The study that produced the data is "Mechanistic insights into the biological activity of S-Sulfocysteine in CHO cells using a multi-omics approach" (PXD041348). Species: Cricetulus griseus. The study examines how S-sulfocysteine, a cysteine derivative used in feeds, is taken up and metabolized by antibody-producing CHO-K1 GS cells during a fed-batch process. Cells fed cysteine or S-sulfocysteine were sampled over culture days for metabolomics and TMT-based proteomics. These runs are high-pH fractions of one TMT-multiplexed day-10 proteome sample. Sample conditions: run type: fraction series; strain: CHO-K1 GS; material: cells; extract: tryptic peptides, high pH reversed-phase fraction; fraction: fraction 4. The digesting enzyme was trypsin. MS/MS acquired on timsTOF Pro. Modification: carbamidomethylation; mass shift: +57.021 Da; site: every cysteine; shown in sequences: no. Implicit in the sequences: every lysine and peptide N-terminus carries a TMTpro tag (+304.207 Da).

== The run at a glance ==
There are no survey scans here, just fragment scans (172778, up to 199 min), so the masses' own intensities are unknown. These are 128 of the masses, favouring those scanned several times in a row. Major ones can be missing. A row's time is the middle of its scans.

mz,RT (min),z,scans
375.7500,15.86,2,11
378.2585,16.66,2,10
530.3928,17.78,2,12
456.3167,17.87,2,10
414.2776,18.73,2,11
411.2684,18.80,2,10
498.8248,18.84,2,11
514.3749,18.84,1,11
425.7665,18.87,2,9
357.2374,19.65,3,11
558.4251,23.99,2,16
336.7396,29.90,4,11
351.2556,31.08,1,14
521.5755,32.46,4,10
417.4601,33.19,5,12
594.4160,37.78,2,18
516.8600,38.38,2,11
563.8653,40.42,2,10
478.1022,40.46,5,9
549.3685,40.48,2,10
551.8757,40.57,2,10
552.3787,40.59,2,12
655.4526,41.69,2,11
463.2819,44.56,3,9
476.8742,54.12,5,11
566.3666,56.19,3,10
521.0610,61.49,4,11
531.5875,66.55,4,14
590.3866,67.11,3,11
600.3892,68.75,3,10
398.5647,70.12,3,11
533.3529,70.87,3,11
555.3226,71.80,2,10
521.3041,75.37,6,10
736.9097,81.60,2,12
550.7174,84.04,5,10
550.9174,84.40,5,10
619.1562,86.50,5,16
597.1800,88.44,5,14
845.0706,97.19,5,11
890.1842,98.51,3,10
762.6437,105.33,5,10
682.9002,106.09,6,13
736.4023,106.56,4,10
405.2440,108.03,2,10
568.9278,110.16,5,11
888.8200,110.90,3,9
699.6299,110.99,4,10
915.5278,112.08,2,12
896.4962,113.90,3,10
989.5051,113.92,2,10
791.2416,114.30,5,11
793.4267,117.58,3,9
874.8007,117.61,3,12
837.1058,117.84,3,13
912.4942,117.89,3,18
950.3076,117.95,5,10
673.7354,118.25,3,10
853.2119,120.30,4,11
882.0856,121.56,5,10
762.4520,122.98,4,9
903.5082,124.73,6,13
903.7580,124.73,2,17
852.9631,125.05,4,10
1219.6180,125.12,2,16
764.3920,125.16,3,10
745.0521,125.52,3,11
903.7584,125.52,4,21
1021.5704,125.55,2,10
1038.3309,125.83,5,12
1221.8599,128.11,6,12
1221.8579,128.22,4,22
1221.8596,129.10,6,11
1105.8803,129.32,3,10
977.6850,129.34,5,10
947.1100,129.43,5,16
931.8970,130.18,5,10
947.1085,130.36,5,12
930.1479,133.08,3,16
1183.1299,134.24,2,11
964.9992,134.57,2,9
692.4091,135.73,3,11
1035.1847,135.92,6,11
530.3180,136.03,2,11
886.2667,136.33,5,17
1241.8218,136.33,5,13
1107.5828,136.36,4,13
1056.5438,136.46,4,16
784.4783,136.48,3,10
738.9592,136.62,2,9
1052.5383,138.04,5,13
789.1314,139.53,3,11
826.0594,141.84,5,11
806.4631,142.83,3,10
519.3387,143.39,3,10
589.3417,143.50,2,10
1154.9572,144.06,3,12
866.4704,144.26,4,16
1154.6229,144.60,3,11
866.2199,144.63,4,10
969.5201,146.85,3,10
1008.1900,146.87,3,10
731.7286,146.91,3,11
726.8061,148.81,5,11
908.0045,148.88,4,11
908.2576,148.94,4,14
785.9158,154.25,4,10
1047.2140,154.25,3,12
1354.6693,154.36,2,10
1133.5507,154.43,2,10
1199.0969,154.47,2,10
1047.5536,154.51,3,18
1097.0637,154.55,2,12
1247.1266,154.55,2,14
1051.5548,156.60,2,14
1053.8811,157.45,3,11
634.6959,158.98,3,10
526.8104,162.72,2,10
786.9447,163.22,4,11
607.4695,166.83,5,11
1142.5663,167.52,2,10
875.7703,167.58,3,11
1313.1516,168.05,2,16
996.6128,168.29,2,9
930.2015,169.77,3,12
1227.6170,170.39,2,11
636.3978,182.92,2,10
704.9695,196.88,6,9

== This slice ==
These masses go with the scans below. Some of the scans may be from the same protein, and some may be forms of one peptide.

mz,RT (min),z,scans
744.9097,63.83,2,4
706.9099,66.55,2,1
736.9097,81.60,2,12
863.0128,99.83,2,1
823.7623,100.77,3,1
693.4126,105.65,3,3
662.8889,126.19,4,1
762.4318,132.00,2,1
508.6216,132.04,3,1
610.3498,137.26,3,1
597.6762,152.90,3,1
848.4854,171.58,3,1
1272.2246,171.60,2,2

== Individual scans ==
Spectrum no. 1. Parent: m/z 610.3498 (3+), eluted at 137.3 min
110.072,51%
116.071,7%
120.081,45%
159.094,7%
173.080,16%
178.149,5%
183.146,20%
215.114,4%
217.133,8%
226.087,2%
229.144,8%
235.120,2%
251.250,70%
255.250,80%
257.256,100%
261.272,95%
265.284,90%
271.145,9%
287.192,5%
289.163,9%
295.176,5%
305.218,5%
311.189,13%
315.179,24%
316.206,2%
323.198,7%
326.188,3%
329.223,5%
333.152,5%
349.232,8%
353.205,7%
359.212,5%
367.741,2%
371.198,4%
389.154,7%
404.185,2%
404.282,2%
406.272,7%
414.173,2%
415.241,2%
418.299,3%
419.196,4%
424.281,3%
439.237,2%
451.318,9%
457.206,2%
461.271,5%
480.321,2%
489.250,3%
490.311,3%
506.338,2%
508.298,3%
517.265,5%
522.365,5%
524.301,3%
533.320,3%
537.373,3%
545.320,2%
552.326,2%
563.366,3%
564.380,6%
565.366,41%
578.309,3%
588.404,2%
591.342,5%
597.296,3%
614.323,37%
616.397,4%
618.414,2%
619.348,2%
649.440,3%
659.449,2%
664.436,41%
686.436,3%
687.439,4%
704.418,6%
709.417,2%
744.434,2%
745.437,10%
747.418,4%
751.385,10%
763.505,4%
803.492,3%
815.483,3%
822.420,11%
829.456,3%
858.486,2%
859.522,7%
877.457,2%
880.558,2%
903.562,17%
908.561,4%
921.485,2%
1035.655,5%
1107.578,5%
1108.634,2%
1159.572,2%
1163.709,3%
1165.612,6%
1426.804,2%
Sequence: FLVPFVAHPLDGGR
Confidence: 0.99
Ion assignments: 289.163 [y3], 404.185 [y4], 517.265 [y5], 614.323 [y6], 751.385 [y7], 822.420 [y8], 921.485 [y9], 1165.612 [y11], 565.366 [b2], 664.436 [b3], 908.561 [b5], 215.114 [y2-NH3], 597.296 [y6-NH3], 704.418 [b10-H2O^2+], 424.281 [a1], 537.373 [a2], 880.558 [a5], 110.072 [H immonium], 120.081 [F immonium]

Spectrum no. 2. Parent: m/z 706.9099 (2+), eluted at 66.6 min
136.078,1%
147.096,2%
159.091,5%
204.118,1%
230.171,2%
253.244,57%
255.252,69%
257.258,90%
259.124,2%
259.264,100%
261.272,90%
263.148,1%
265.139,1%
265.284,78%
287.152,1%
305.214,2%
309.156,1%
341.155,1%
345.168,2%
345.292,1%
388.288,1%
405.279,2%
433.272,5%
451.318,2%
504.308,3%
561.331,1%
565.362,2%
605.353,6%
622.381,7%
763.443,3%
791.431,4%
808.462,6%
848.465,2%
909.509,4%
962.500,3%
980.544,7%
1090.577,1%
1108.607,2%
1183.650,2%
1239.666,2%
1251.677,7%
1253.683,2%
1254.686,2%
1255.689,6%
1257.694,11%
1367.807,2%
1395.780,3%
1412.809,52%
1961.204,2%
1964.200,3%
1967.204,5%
Sequence: QATWGNK
Confidence: 0.90
Ion assignments: 451.318 [y1], 565.362 [y2], 622.381 [y3], 808.462 [y4], 909.509 [y5], 980.544 [y6], 433.272 [b1], 504.308 [b2], 605.353 [b3], 791.431 [b4], 848.465 [b5], 962.500 [b6], 405.279 [a1], 763.443 [a4], 1412.809 [parent], 159.091 [W immonium], 305.214 [intact tag]

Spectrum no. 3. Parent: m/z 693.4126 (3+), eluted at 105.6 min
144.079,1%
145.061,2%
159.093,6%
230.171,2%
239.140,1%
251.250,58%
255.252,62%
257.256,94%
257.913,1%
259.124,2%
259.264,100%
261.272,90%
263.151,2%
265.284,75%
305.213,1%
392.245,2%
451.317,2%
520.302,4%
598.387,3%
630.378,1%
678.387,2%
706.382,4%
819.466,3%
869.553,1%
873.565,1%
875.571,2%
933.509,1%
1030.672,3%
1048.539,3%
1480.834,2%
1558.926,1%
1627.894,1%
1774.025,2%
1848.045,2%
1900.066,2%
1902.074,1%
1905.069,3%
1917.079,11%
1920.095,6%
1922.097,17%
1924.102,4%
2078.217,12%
Sequence: SQWLNDKFK
Confidence: 0.90
Ion assignments: 451.317 [y1], 598.387 [y2], 630.378 [y5^2+], 1558.926 [y7], 392.245 [b1], 520.302 [b2], 706.382 [b3], 819.466 [b4], 933.509 [b5], 1048.539 [b6], 1480.834 [b7], 1627.894 [b8], 678.387 [a3], 2078.217 [parent], 159.093 [W immonium], 305.213 [intact tag]

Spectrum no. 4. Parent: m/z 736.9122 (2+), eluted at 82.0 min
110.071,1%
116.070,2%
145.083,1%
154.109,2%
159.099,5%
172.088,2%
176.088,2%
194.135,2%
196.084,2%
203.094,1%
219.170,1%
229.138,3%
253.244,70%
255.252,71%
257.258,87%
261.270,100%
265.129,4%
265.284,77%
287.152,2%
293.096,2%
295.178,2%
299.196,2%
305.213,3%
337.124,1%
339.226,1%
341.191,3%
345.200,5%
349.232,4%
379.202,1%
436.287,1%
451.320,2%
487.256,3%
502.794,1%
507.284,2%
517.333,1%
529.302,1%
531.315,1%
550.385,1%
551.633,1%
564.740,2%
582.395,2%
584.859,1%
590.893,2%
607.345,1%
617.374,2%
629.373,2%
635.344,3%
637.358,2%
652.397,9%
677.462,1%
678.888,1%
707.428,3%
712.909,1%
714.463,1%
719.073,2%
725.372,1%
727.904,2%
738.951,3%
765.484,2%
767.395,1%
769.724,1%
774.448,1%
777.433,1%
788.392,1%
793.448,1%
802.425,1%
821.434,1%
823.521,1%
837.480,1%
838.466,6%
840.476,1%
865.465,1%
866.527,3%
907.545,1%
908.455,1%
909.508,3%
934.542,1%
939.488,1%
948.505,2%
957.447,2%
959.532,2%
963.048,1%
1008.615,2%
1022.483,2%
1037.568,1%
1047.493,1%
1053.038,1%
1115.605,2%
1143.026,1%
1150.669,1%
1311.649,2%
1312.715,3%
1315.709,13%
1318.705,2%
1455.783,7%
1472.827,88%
Sequence: MAQWSNK
Confidence: 0.90
Ion assignments: 451.320 [y1], 652.397 [y3], 838.466 [y4], 1037.568 [y6], 507.284 [b2], 635.344 [b3], 821.434 [b4], 908.455 [b5], 948.505 [y5-H2O], 607.345 [a3], 727.904 [parent-H2O^2+], 305.213 [intact tag]

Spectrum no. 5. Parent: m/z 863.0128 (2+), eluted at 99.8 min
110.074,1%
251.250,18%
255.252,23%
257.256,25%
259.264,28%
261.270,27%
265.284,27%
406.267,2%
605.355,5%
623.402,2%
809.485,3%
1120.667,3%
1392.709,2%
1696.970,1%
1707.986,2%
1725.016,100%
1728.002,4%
Sequence: TAQPTLWTAK
Confidence: 0.90
Ion assignments: 623.402 [y3], 809.485 [y4], 1120.667 [y7], 406.267 [b1], 605.355 [b3], 1725.016 [parent]

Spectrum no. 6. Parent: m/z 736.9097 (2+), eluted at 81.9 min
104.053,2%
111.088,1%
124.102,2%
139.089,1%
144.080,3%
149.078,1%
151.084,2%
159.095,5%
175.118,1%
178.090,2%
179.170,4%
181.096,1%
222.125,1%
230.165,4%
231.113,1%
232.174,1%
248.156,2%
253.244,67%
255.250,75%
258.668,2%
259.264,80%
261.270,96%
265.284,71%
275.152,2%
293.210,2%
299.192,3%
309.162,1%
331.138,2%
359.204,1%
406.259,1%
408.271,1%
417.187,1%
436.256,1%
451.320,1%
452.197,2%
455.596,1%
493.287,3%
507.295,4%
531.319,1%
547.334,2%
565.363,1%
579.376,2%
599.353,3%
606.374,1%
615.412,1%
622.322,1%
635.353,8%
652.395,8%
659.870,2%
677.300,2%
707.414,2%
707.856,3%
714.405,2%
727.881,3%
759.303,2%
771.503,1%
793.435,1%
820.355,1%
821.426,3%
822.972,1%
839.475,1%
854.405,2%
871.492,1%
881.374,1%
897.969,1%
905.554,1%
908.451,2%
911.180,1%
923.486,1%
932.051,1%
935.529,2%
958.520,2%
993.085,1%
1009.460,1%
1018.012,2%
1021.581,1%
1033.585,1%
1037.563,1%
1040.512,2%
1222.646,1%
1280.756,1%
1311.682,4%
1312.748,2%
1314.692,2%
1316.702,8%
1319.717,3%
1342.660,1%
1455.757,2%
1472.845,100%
The same precursor as scan 4 and at about the same time. Shared peaks include scan 4's b2, b3, b4, b5, y1, y3 and y6.
Sequence: MAQWSNK
Confidence: 0.90
Ion assignments: 451.320 [y1], 565.363 [y2], 652.395 [y3], 1037.563 [y6], 436.256 [b1], 507.295 [b2], 635.353 [b3], 821.426 [b4], 908.451 [b5], 793.435 [a4], 104.053 [M immonium]

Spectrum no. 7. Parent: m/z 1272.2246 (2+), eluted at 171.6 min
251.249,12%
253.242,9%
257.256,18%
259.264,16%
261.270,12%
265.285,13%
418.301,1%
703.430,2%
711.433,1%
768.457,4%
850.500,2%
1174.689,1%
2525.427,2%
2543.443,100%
Sequence: LGLDFPNLPYLIDGPYK
Confidence: 0.90
Ion assignments: 711.433 [y3], 768.457 [y4], 418.301 [b1], 703.430 [b4], 850.500 [b5], 1174.689 [b8], 2543.443 [parent]

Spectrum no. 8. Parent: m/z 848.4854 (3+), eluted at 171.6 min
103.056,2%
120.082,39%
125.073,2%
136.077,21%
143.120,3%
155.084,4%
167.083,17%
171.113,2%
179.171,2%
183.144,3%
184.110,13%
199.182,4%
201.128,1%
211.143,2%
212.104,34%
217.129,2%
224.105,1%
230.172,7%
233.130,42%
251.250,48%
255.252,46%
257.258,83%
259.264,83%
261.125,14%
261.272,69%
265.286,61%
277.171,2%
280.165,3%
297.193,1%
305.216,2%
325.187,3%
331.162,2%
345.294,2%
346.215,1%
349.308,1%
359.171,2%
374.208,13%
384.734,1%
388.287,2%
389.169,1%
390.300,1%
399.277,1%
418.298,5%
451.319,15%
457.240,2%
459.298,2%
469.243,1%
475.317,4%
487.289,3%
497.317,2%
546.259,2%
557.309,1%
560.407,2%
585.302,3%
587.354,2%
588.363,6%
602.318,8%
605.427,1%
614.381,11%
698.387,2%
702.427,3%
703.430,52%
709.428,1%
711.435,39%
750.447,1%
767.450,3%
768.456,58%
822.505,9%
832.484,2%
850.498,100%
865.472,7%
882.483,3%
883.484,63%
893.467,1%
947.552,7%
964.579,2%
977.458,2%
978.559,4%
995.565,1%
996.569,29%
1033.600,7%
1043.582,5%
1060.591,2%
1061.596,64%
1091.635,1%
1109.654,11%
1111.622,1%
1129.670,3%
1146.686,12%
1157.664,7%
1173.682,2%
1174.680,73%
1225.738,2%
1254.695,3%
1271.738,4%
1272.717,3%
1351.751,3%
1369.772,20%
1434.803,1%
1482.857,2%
The same neutral mass as scan 7, in a different charge state and at about the same time. The peaks in common include scan 7's b1, b4, b5, b8, y3 and y4.
Sequence: LGLDFPNLPYLIDGPYK
Confidence: 0.99
Ion assignments: 451.319 [y1], 614.381 [y2], 711.435 [y3], 768.456 [y4], 384.734 [y4^2+], 883.484 [y5], 996.569 [y6], 1109.654 [y7], 1272.717 [y8], 1369.772 [y9], 1482.857 [y10], 418.298 [b1], 475.317 [b2], 703.430 [b4], 850.498 [b5], 947.552 [b6], 1061.596 [b7], 1174.680 [b8], 1271.738 [b9], 1434.803 [b10], 750.447 [y4-H2O], 865.472 [y5-H2O], 978.559 [y6-H2O], 1091.635 [y7-H2O], 1351.751 [y9-H2O], 832.484 [b5-H2O], 1043.582 [b7-H2O], 1157.664 [b8-NH3], 1254.695 [b9-NH3], 390.300 [a1], 560.407 [a3], 822.505 [a5], 1033.600 [a7], 1146.686 [a8], 171.113 [GL internal], 184.110 [PN-CO internal], 211.143 [LP internal], 212.104 [PN internal], 233.130 [PY-CO internal], 261.125 [PY internal], 325.187 [PNL internal], 359.171 [FPN internal], 374.208 [LPY internal], 487.289 [LPYL internal], 585.302 [PNLPY internal], 602.318 [PYLID internal], 698.387 [PNLPYL internal], 120.082 [F immonium], 136.077 [Y immonium], 305.216 [intact tag]

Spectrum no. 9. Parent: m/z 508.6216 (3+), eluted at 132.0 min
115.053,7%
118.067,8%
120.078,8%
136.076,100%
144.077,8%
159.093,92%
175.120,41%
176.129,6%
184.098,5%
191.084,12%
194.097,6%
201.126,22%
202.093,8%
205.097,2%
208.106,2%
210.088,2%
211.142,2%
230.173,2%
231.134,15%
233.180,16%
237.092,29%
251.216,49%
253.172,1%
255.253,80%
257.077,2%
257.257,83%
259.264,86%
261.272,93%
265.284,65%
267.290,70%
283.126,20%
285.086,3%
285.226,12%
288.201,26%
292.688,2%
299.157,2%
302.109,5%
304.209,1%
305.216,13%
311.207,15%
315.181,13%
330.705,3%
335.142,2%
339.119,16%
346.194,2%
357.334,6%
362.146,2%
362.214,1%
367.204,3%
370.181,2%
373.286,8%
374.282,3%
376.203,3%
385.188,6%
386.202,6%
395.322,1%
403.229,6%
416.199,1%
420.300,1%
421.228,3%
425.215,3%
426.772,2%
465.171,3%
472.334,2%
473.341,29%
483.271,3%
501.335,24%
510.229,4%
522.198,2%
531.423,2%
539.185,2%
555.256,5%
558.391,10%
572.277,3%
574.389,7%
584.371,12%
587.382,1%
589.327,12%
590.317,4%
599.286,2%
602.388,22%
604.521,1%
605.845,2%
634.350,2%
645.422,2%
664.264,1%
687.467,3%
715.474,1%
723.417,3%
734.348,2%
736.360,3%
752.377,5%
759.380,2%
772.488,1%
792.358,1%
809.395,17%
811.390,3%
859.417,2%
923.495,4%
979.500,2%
Sequence: PVTLGYWDIR
Confidence: 0.99
Ion assignments: 175.120 [y1], 288.201 [y2], 403.229 [y3], 752.377 [y5], 809.395 [y6], 501.335 [b2], 602.388 [b3], 715.474 [b4], 772.488 [b5], 386.202 [y3-NH3], 572.277 [y4-NH3], 734.348 [y5-H2O], 792.358 [y6-NH3], 584.371 [b3-H2O], 473.341 [a2], 574.389 [a3], 522.198 [GYWD internal], 136.076 [Y immonium], 159.093 [W immonium], 305.216 [intact tag]

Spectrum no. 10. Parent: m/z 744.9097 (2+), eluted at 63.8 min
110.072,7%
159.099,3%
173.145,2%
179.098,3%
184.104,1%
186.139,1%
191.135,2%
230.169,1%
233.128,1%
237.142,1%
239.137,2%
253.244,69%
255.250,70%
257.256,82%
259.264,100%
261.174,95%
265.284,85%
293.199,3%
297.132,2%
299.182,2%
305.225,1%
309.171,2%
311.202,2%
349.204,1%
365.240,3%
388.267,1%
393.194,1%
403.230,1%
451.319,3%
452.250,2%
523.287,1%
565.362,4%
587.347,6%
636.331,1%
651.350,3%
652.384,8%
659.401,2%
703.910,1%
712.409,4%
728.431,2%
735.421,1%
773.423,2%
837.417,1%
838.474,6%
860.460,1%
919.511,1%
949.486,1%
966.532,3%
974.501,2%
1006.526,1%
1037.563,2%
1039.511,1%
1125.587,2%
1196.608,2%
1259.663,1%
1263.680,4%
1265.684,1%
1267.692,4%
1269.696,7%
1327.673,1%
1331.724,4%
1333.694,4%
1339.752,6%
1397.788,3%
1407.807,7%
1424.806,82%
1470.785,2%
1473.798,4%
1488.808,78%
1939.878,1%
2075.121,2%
Against scan 4, the neutral mass is about 16.00 Da heavier. Recurring here: that scan's y1, y4 and y6. Moved by the same mass: that scan's b2 to 523.287, b3 to 651.350, b4 to 837.417.
Sequence: M[Oxidation]AQWSNK
Confidence: 0.90
Ion assignments: 451.319 [y1], 565.362 [y2], 838.474 [y4], 966.532 [y5], 1037.563 [y6], 452.250 [b1], 523.287 [b2], 651.350 [b3], 837.417 [b4], 587.347 [b3-CH4SO], 773.423 [b4-CH4SO], 860.460 [b5-CH4SO], 974.501 [b6-CH4SO], 1488.808 [parent]

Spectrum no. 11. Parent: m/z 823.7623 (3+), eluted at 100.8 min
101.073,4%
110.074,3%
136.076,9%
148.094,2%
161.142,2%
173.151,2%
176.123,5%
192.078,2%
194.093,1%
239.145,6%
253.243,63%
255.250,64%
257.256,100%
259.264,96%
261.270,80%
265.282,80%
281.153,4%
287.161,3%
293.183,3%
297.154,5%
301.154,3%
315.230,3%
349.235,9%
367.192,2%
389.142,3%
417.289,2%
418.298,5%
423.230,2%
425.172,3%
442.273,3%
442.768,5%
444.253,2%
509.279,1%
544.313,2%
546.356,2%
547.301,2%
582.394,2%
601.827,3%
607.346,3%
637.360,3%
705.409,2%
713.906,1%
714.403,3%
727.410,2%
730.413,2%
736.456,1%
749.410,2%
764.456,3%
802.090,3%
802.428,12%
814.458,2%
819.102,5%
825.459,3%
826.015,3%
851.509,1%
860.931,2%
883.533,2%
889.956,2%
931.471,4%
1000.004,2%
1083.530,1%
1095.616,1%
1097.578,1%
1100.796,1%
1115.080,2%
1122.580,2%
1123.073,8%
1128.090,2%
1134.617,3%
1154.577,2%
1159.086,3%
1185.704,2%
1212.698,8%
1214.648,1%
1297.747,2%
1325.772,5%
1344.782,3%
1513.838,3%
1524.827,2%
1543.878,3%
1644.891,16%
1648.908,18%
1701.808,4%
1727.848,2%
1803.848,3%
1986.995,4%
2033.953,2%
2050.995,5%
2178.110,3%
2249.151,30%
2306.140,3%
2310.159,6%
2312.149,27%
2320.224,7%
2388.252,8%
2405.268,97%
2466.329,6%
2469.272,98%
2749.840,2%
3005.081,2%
Sequence: IQM[Oxidation]GTLCYSPDFEKR
Confidence: 0.90
Ion assignments: 736.456 [y3], 883.533 [y4], 442.273 [y4^2+], 1095.616 [y6], 418.298 [b1], 546.356 [b2], 2033.953 [y14-H2O], 802.428 [parent-CH4SO^3+], 2469.272 [parent], 136.076 [Y immonium]

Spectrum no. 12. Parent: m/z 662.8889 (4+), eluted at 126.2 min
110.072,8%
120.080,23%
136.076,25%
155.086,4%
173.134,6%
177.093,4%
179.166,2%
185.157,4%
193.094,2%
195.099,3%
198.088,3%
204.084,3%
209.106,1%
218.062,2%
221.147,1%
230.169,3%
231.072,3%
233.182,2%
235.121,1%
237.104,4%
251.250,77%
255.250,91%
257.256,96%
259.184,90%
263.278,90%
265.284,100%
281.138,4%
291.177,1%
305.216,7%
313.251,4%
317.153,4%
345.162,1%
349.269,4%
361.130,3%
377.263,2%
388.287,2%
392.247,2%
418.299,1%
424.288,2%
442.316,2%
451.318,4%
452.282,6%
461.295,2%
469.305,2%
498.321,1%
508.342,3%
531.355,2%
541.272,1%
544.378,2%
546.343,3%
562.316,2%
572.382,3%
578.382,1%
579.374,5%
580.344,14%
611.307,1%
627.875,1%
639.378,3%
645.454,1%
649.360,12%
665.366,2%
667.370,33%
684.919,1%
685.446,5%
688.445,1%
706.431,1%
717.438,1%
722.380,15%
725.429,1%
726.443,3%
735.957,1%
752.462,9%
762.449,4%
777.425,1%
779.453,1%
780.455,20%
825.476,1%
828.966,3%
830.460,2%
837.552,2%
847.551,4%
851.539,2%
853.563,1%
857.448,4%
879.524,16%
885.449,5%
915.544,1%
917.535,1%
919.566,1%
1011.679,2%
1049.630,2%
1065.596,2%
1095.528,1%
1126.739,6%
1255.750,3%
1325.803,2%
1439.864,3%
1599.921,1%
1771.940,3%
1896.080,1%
Sequence: FQSIVIGCALEDQKK
Confidence: 0.99
Ion assignments: 451.318 [y1], 442.316 [y2^2+], 1011.679 [y3], 1255.750 [y5], 684.919 [y6^2+], 1439.864 [y7], 828.966 [y9^2+], 452.282 [b1], 580.344 [b2], 667.370 [b3], 780.455 [b4], 879.524 [b5], 1049.630 [b7], 649.360 [b3-H2O], 762.449 [b4-H2O], 424.288 [a1], 639.378 [a3], 752.462 [a4], 120.080 [F immonium], 305.216 [intact tag]
Likely co-fragmented peptide: SLCGYQTFFAGK (3+), giving 508.342 [y2], 579.374 [y3], 722.380 [b4], 726.443 [y4], 885.449 [b5]

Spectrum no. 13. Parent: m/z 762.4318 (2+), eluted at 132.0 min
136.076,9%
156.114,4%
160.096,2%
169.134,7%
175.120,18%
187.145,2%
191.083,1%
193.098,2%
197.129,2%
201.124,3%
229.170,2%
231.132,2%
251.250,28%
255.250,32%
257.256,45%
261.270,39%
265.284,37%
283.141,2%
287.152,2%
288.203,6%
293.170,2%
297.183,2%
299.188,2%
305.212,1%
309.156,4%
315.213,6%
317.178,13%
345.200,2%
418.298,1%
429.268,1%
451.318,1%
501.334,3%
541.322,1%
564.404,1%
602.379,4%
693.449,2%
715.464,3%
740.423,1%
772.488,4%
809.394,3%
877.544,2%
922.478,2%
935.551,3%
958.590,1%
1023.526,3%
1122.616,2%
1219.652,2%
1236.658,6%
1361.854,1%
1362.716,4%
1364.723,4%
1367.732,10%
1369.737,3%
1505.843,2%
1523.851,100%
The same neutral mass as scan 9, in a different charge state and at about the same time. Recurring here: scan 9's b2, b3, b4, b5, y1, y2 and y6.
Sequence: PVTLGYWDIR
Confidence: 0.90
Ion assignments: 175.120 [y1], 288.203 [y2], 809.394 [y6], 922.478 [y7], 1023.526 [y8], 501.334 [b2], 602.379 [b3], 715.464 [b4], 772.488 [b5], 935.551 [b6], 1236.658 [b8], 1523.851 [parent], 136.076 [Y immonium], 305.212 [intact tag]

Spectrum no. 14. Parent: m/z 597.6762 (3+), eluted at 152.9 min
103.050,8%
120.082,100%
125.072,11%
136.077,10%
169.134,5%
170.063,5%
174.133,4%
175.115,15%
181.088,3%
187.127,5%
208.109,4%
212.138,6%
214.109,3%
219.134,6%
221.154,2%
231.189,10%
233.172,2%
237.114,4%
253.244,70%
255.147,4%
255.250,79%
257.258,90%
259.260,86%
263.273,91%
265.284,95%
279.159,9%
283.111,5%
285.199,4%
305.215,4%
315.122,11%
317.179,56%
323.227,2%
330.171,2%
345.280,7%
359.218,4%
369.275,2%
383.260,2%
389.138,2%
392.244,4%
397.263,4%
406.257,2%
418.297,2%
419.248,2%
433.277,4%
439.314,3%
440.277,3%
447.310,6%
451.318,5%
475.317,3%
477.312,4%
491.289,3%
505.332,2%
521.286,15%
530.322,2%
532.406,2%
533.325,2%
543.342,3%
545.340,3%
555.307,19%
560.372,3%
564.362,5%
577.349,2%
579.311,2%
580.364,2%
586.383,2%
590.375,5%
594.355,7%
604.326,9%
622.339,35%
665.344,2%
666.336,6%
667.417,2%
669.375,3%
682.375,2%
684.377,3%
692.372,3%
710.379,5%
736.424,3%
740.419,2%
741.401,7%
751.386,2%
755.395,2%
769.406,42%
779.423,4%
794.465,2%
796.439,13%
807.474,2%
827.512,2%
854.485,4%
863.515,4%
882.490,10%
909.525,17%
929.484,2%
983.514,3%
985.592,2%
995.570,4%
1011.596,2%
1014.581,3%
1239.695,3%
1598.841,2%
Sequence: SETFLLLQPWPR
Confidence: 0.99
Ion assignments: 555.307 [y4], 796.439 [y6], 909.525 [y7], 392.244 [b1], 521.286 [b2], 622.339 [b3], 769.406 [b4], 882.490 [b5], 995.570 [b6], 255.147 [y2-NH3], 666.336 [y5-NH3], 779.423 [y6-NH3], 604.326 [b3-H2O], 751.386 [b4-H2O], 120.082 [F immonium], 305.215 [intact tag]

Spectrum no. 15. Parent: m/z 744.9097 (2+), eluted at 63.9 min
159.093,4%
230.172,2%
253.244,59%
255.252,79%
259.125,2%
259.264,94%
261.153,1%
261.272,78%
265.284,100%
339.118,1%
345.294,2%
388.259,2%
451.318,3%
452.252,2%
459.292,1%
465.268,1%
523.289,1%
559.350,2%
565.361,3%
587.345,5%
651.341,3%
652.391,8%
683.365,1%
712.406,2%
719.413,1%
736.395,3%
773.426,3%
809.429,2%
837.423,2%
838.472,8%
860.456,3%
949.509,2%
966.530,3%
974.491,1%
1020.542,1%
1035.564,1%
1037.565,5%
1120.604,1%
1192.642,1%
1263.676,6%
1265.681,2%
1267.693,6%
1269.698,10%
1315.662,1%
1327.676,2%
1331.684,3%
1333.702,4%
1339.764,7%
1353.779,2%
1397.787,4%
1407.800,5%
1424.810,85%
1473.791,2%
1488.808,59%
Same precursor as scan 10 and at about the same time. Shared peaks include that scan's b2, b3, b4, y1, y2, y4, y5 and y6.
Sequence: M[Oxidation]AQWSNK
Confidence: 0.90
Ion assignments: 451.318 [y1], 565.361 [y2], 652.391 [y3], 838.472 [y4], 966.530 [y5], 1037.565 [y6], 452.252 [b1], 523.289 [b2], 651.341 [b3], 837.423 [b4], 949.509 [y5-NH3], 1020.542 [y6-NH3], 587.345 [b3-CH4SO], 773.426 [b4-CH4SO], 860.456 [b5-CH4SO], 809.429 [a4], 736.395 [parent-NH3^2+], 1488.808 [parent], 159.093 [W immonium]

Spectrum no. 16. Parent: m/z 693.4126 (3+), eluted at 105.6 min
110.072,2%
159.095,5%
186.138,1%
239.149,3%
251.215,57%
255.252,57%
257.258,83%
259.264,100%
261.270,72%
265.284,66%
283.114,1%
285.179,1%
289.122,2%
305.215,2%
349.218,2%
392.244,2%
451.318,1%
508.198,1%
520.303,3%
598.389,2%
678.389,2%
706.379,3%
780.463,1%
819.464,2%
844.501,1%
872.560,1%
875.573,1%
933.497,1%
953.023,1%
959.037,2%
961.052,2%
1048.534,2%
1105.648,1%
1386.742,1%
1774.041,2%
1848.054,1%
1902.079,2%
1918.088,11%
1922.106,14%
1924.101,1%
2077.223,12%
Same precursor as scan 3 and at about the same time. The peaks in common include that scan's b1, b2, b3, b4, b6, y1 and y2.
Sequence: SQWLNDKFK
Confidence: 0.90
Ion assignments: 451.318 [y1], 598.389 [y2], 392.244 [b1], 520.303 [b2], 706.379 [b3], 819.464 [b4], 1048.534 [b6], 678.389 [a3], 305.215 [intact tag]

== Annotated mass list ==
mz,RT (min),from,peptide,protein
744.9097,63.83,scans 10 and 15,M[Oxidation]AQWSNK,a variant or close relative of Glutathione S-transferase Mu 4 (A0A061IJC4)
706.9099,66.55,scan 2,QATWGNK,a variant or close relative of Glutathione S-transferase Mu 4 (A0A061IJC4)
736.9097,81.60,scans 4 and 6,MAQWSNK,a variant or close relative of Glutathione S-transferase Mu 4 (A0A061IJC4)
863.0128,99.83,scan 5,TAQPTLWTAK,Tmem132a
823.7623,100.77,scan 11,IQM[Oxidation]GTLCYSPDFEKR,a variant or close relative of Glutathione S-transferase Mu 4 (A0A061IJC4)
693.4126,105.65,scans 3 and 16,SQWLNDKFK,a variant or close relative of Glutathione S-transferase Mu 4 (A0A061IJC4)
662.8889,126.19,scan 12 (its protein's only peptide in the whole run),FQSIVIGCALEDQKK,Bag2 (rests on one peptide)
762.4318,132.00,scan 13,PVTLGYWDIR,a variant or close relative of Glutathione S-transferase Mu 4 (A0A061IJC4)
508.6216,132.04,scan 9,PVTLGYWDIR,a variant or close relative of Glutathione S-transferase Mu 4 (A0A061IJC4)
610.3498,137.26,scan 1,FLVPFVAHPLDGGR,Tmem132a
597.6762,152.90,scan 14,SETFLLLQPWPR,Tmem132a
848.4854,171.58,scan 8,LGLDFPNLPYLIDGPYK,a variant or close relative of Glutathione S-transferase Mu 4 (A0A061IJC4)
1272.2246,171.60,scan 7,LGLDFPNLPYLIDGPYK,a variant or close relative of Glutathione S-transferase Mu 4 (A0A061IJC4)

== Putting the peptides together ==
- Scans 1, 5 and 14: 3 peptides of Transmembrane protein 132A isoform X1 (Tmem132a, A0A9J7FNQ0). These scans cover residues 78-89, 303-312 and 550-563 of its 1023 residues.
- Scans 2, 3, 4, 6, 7, 8, 9, 10, 11, 13, 15 and 16: 6 peptides of Glutathione S-transferase Mu 4 (H671_1g2857, A0A061IJC4) or of its close relatives.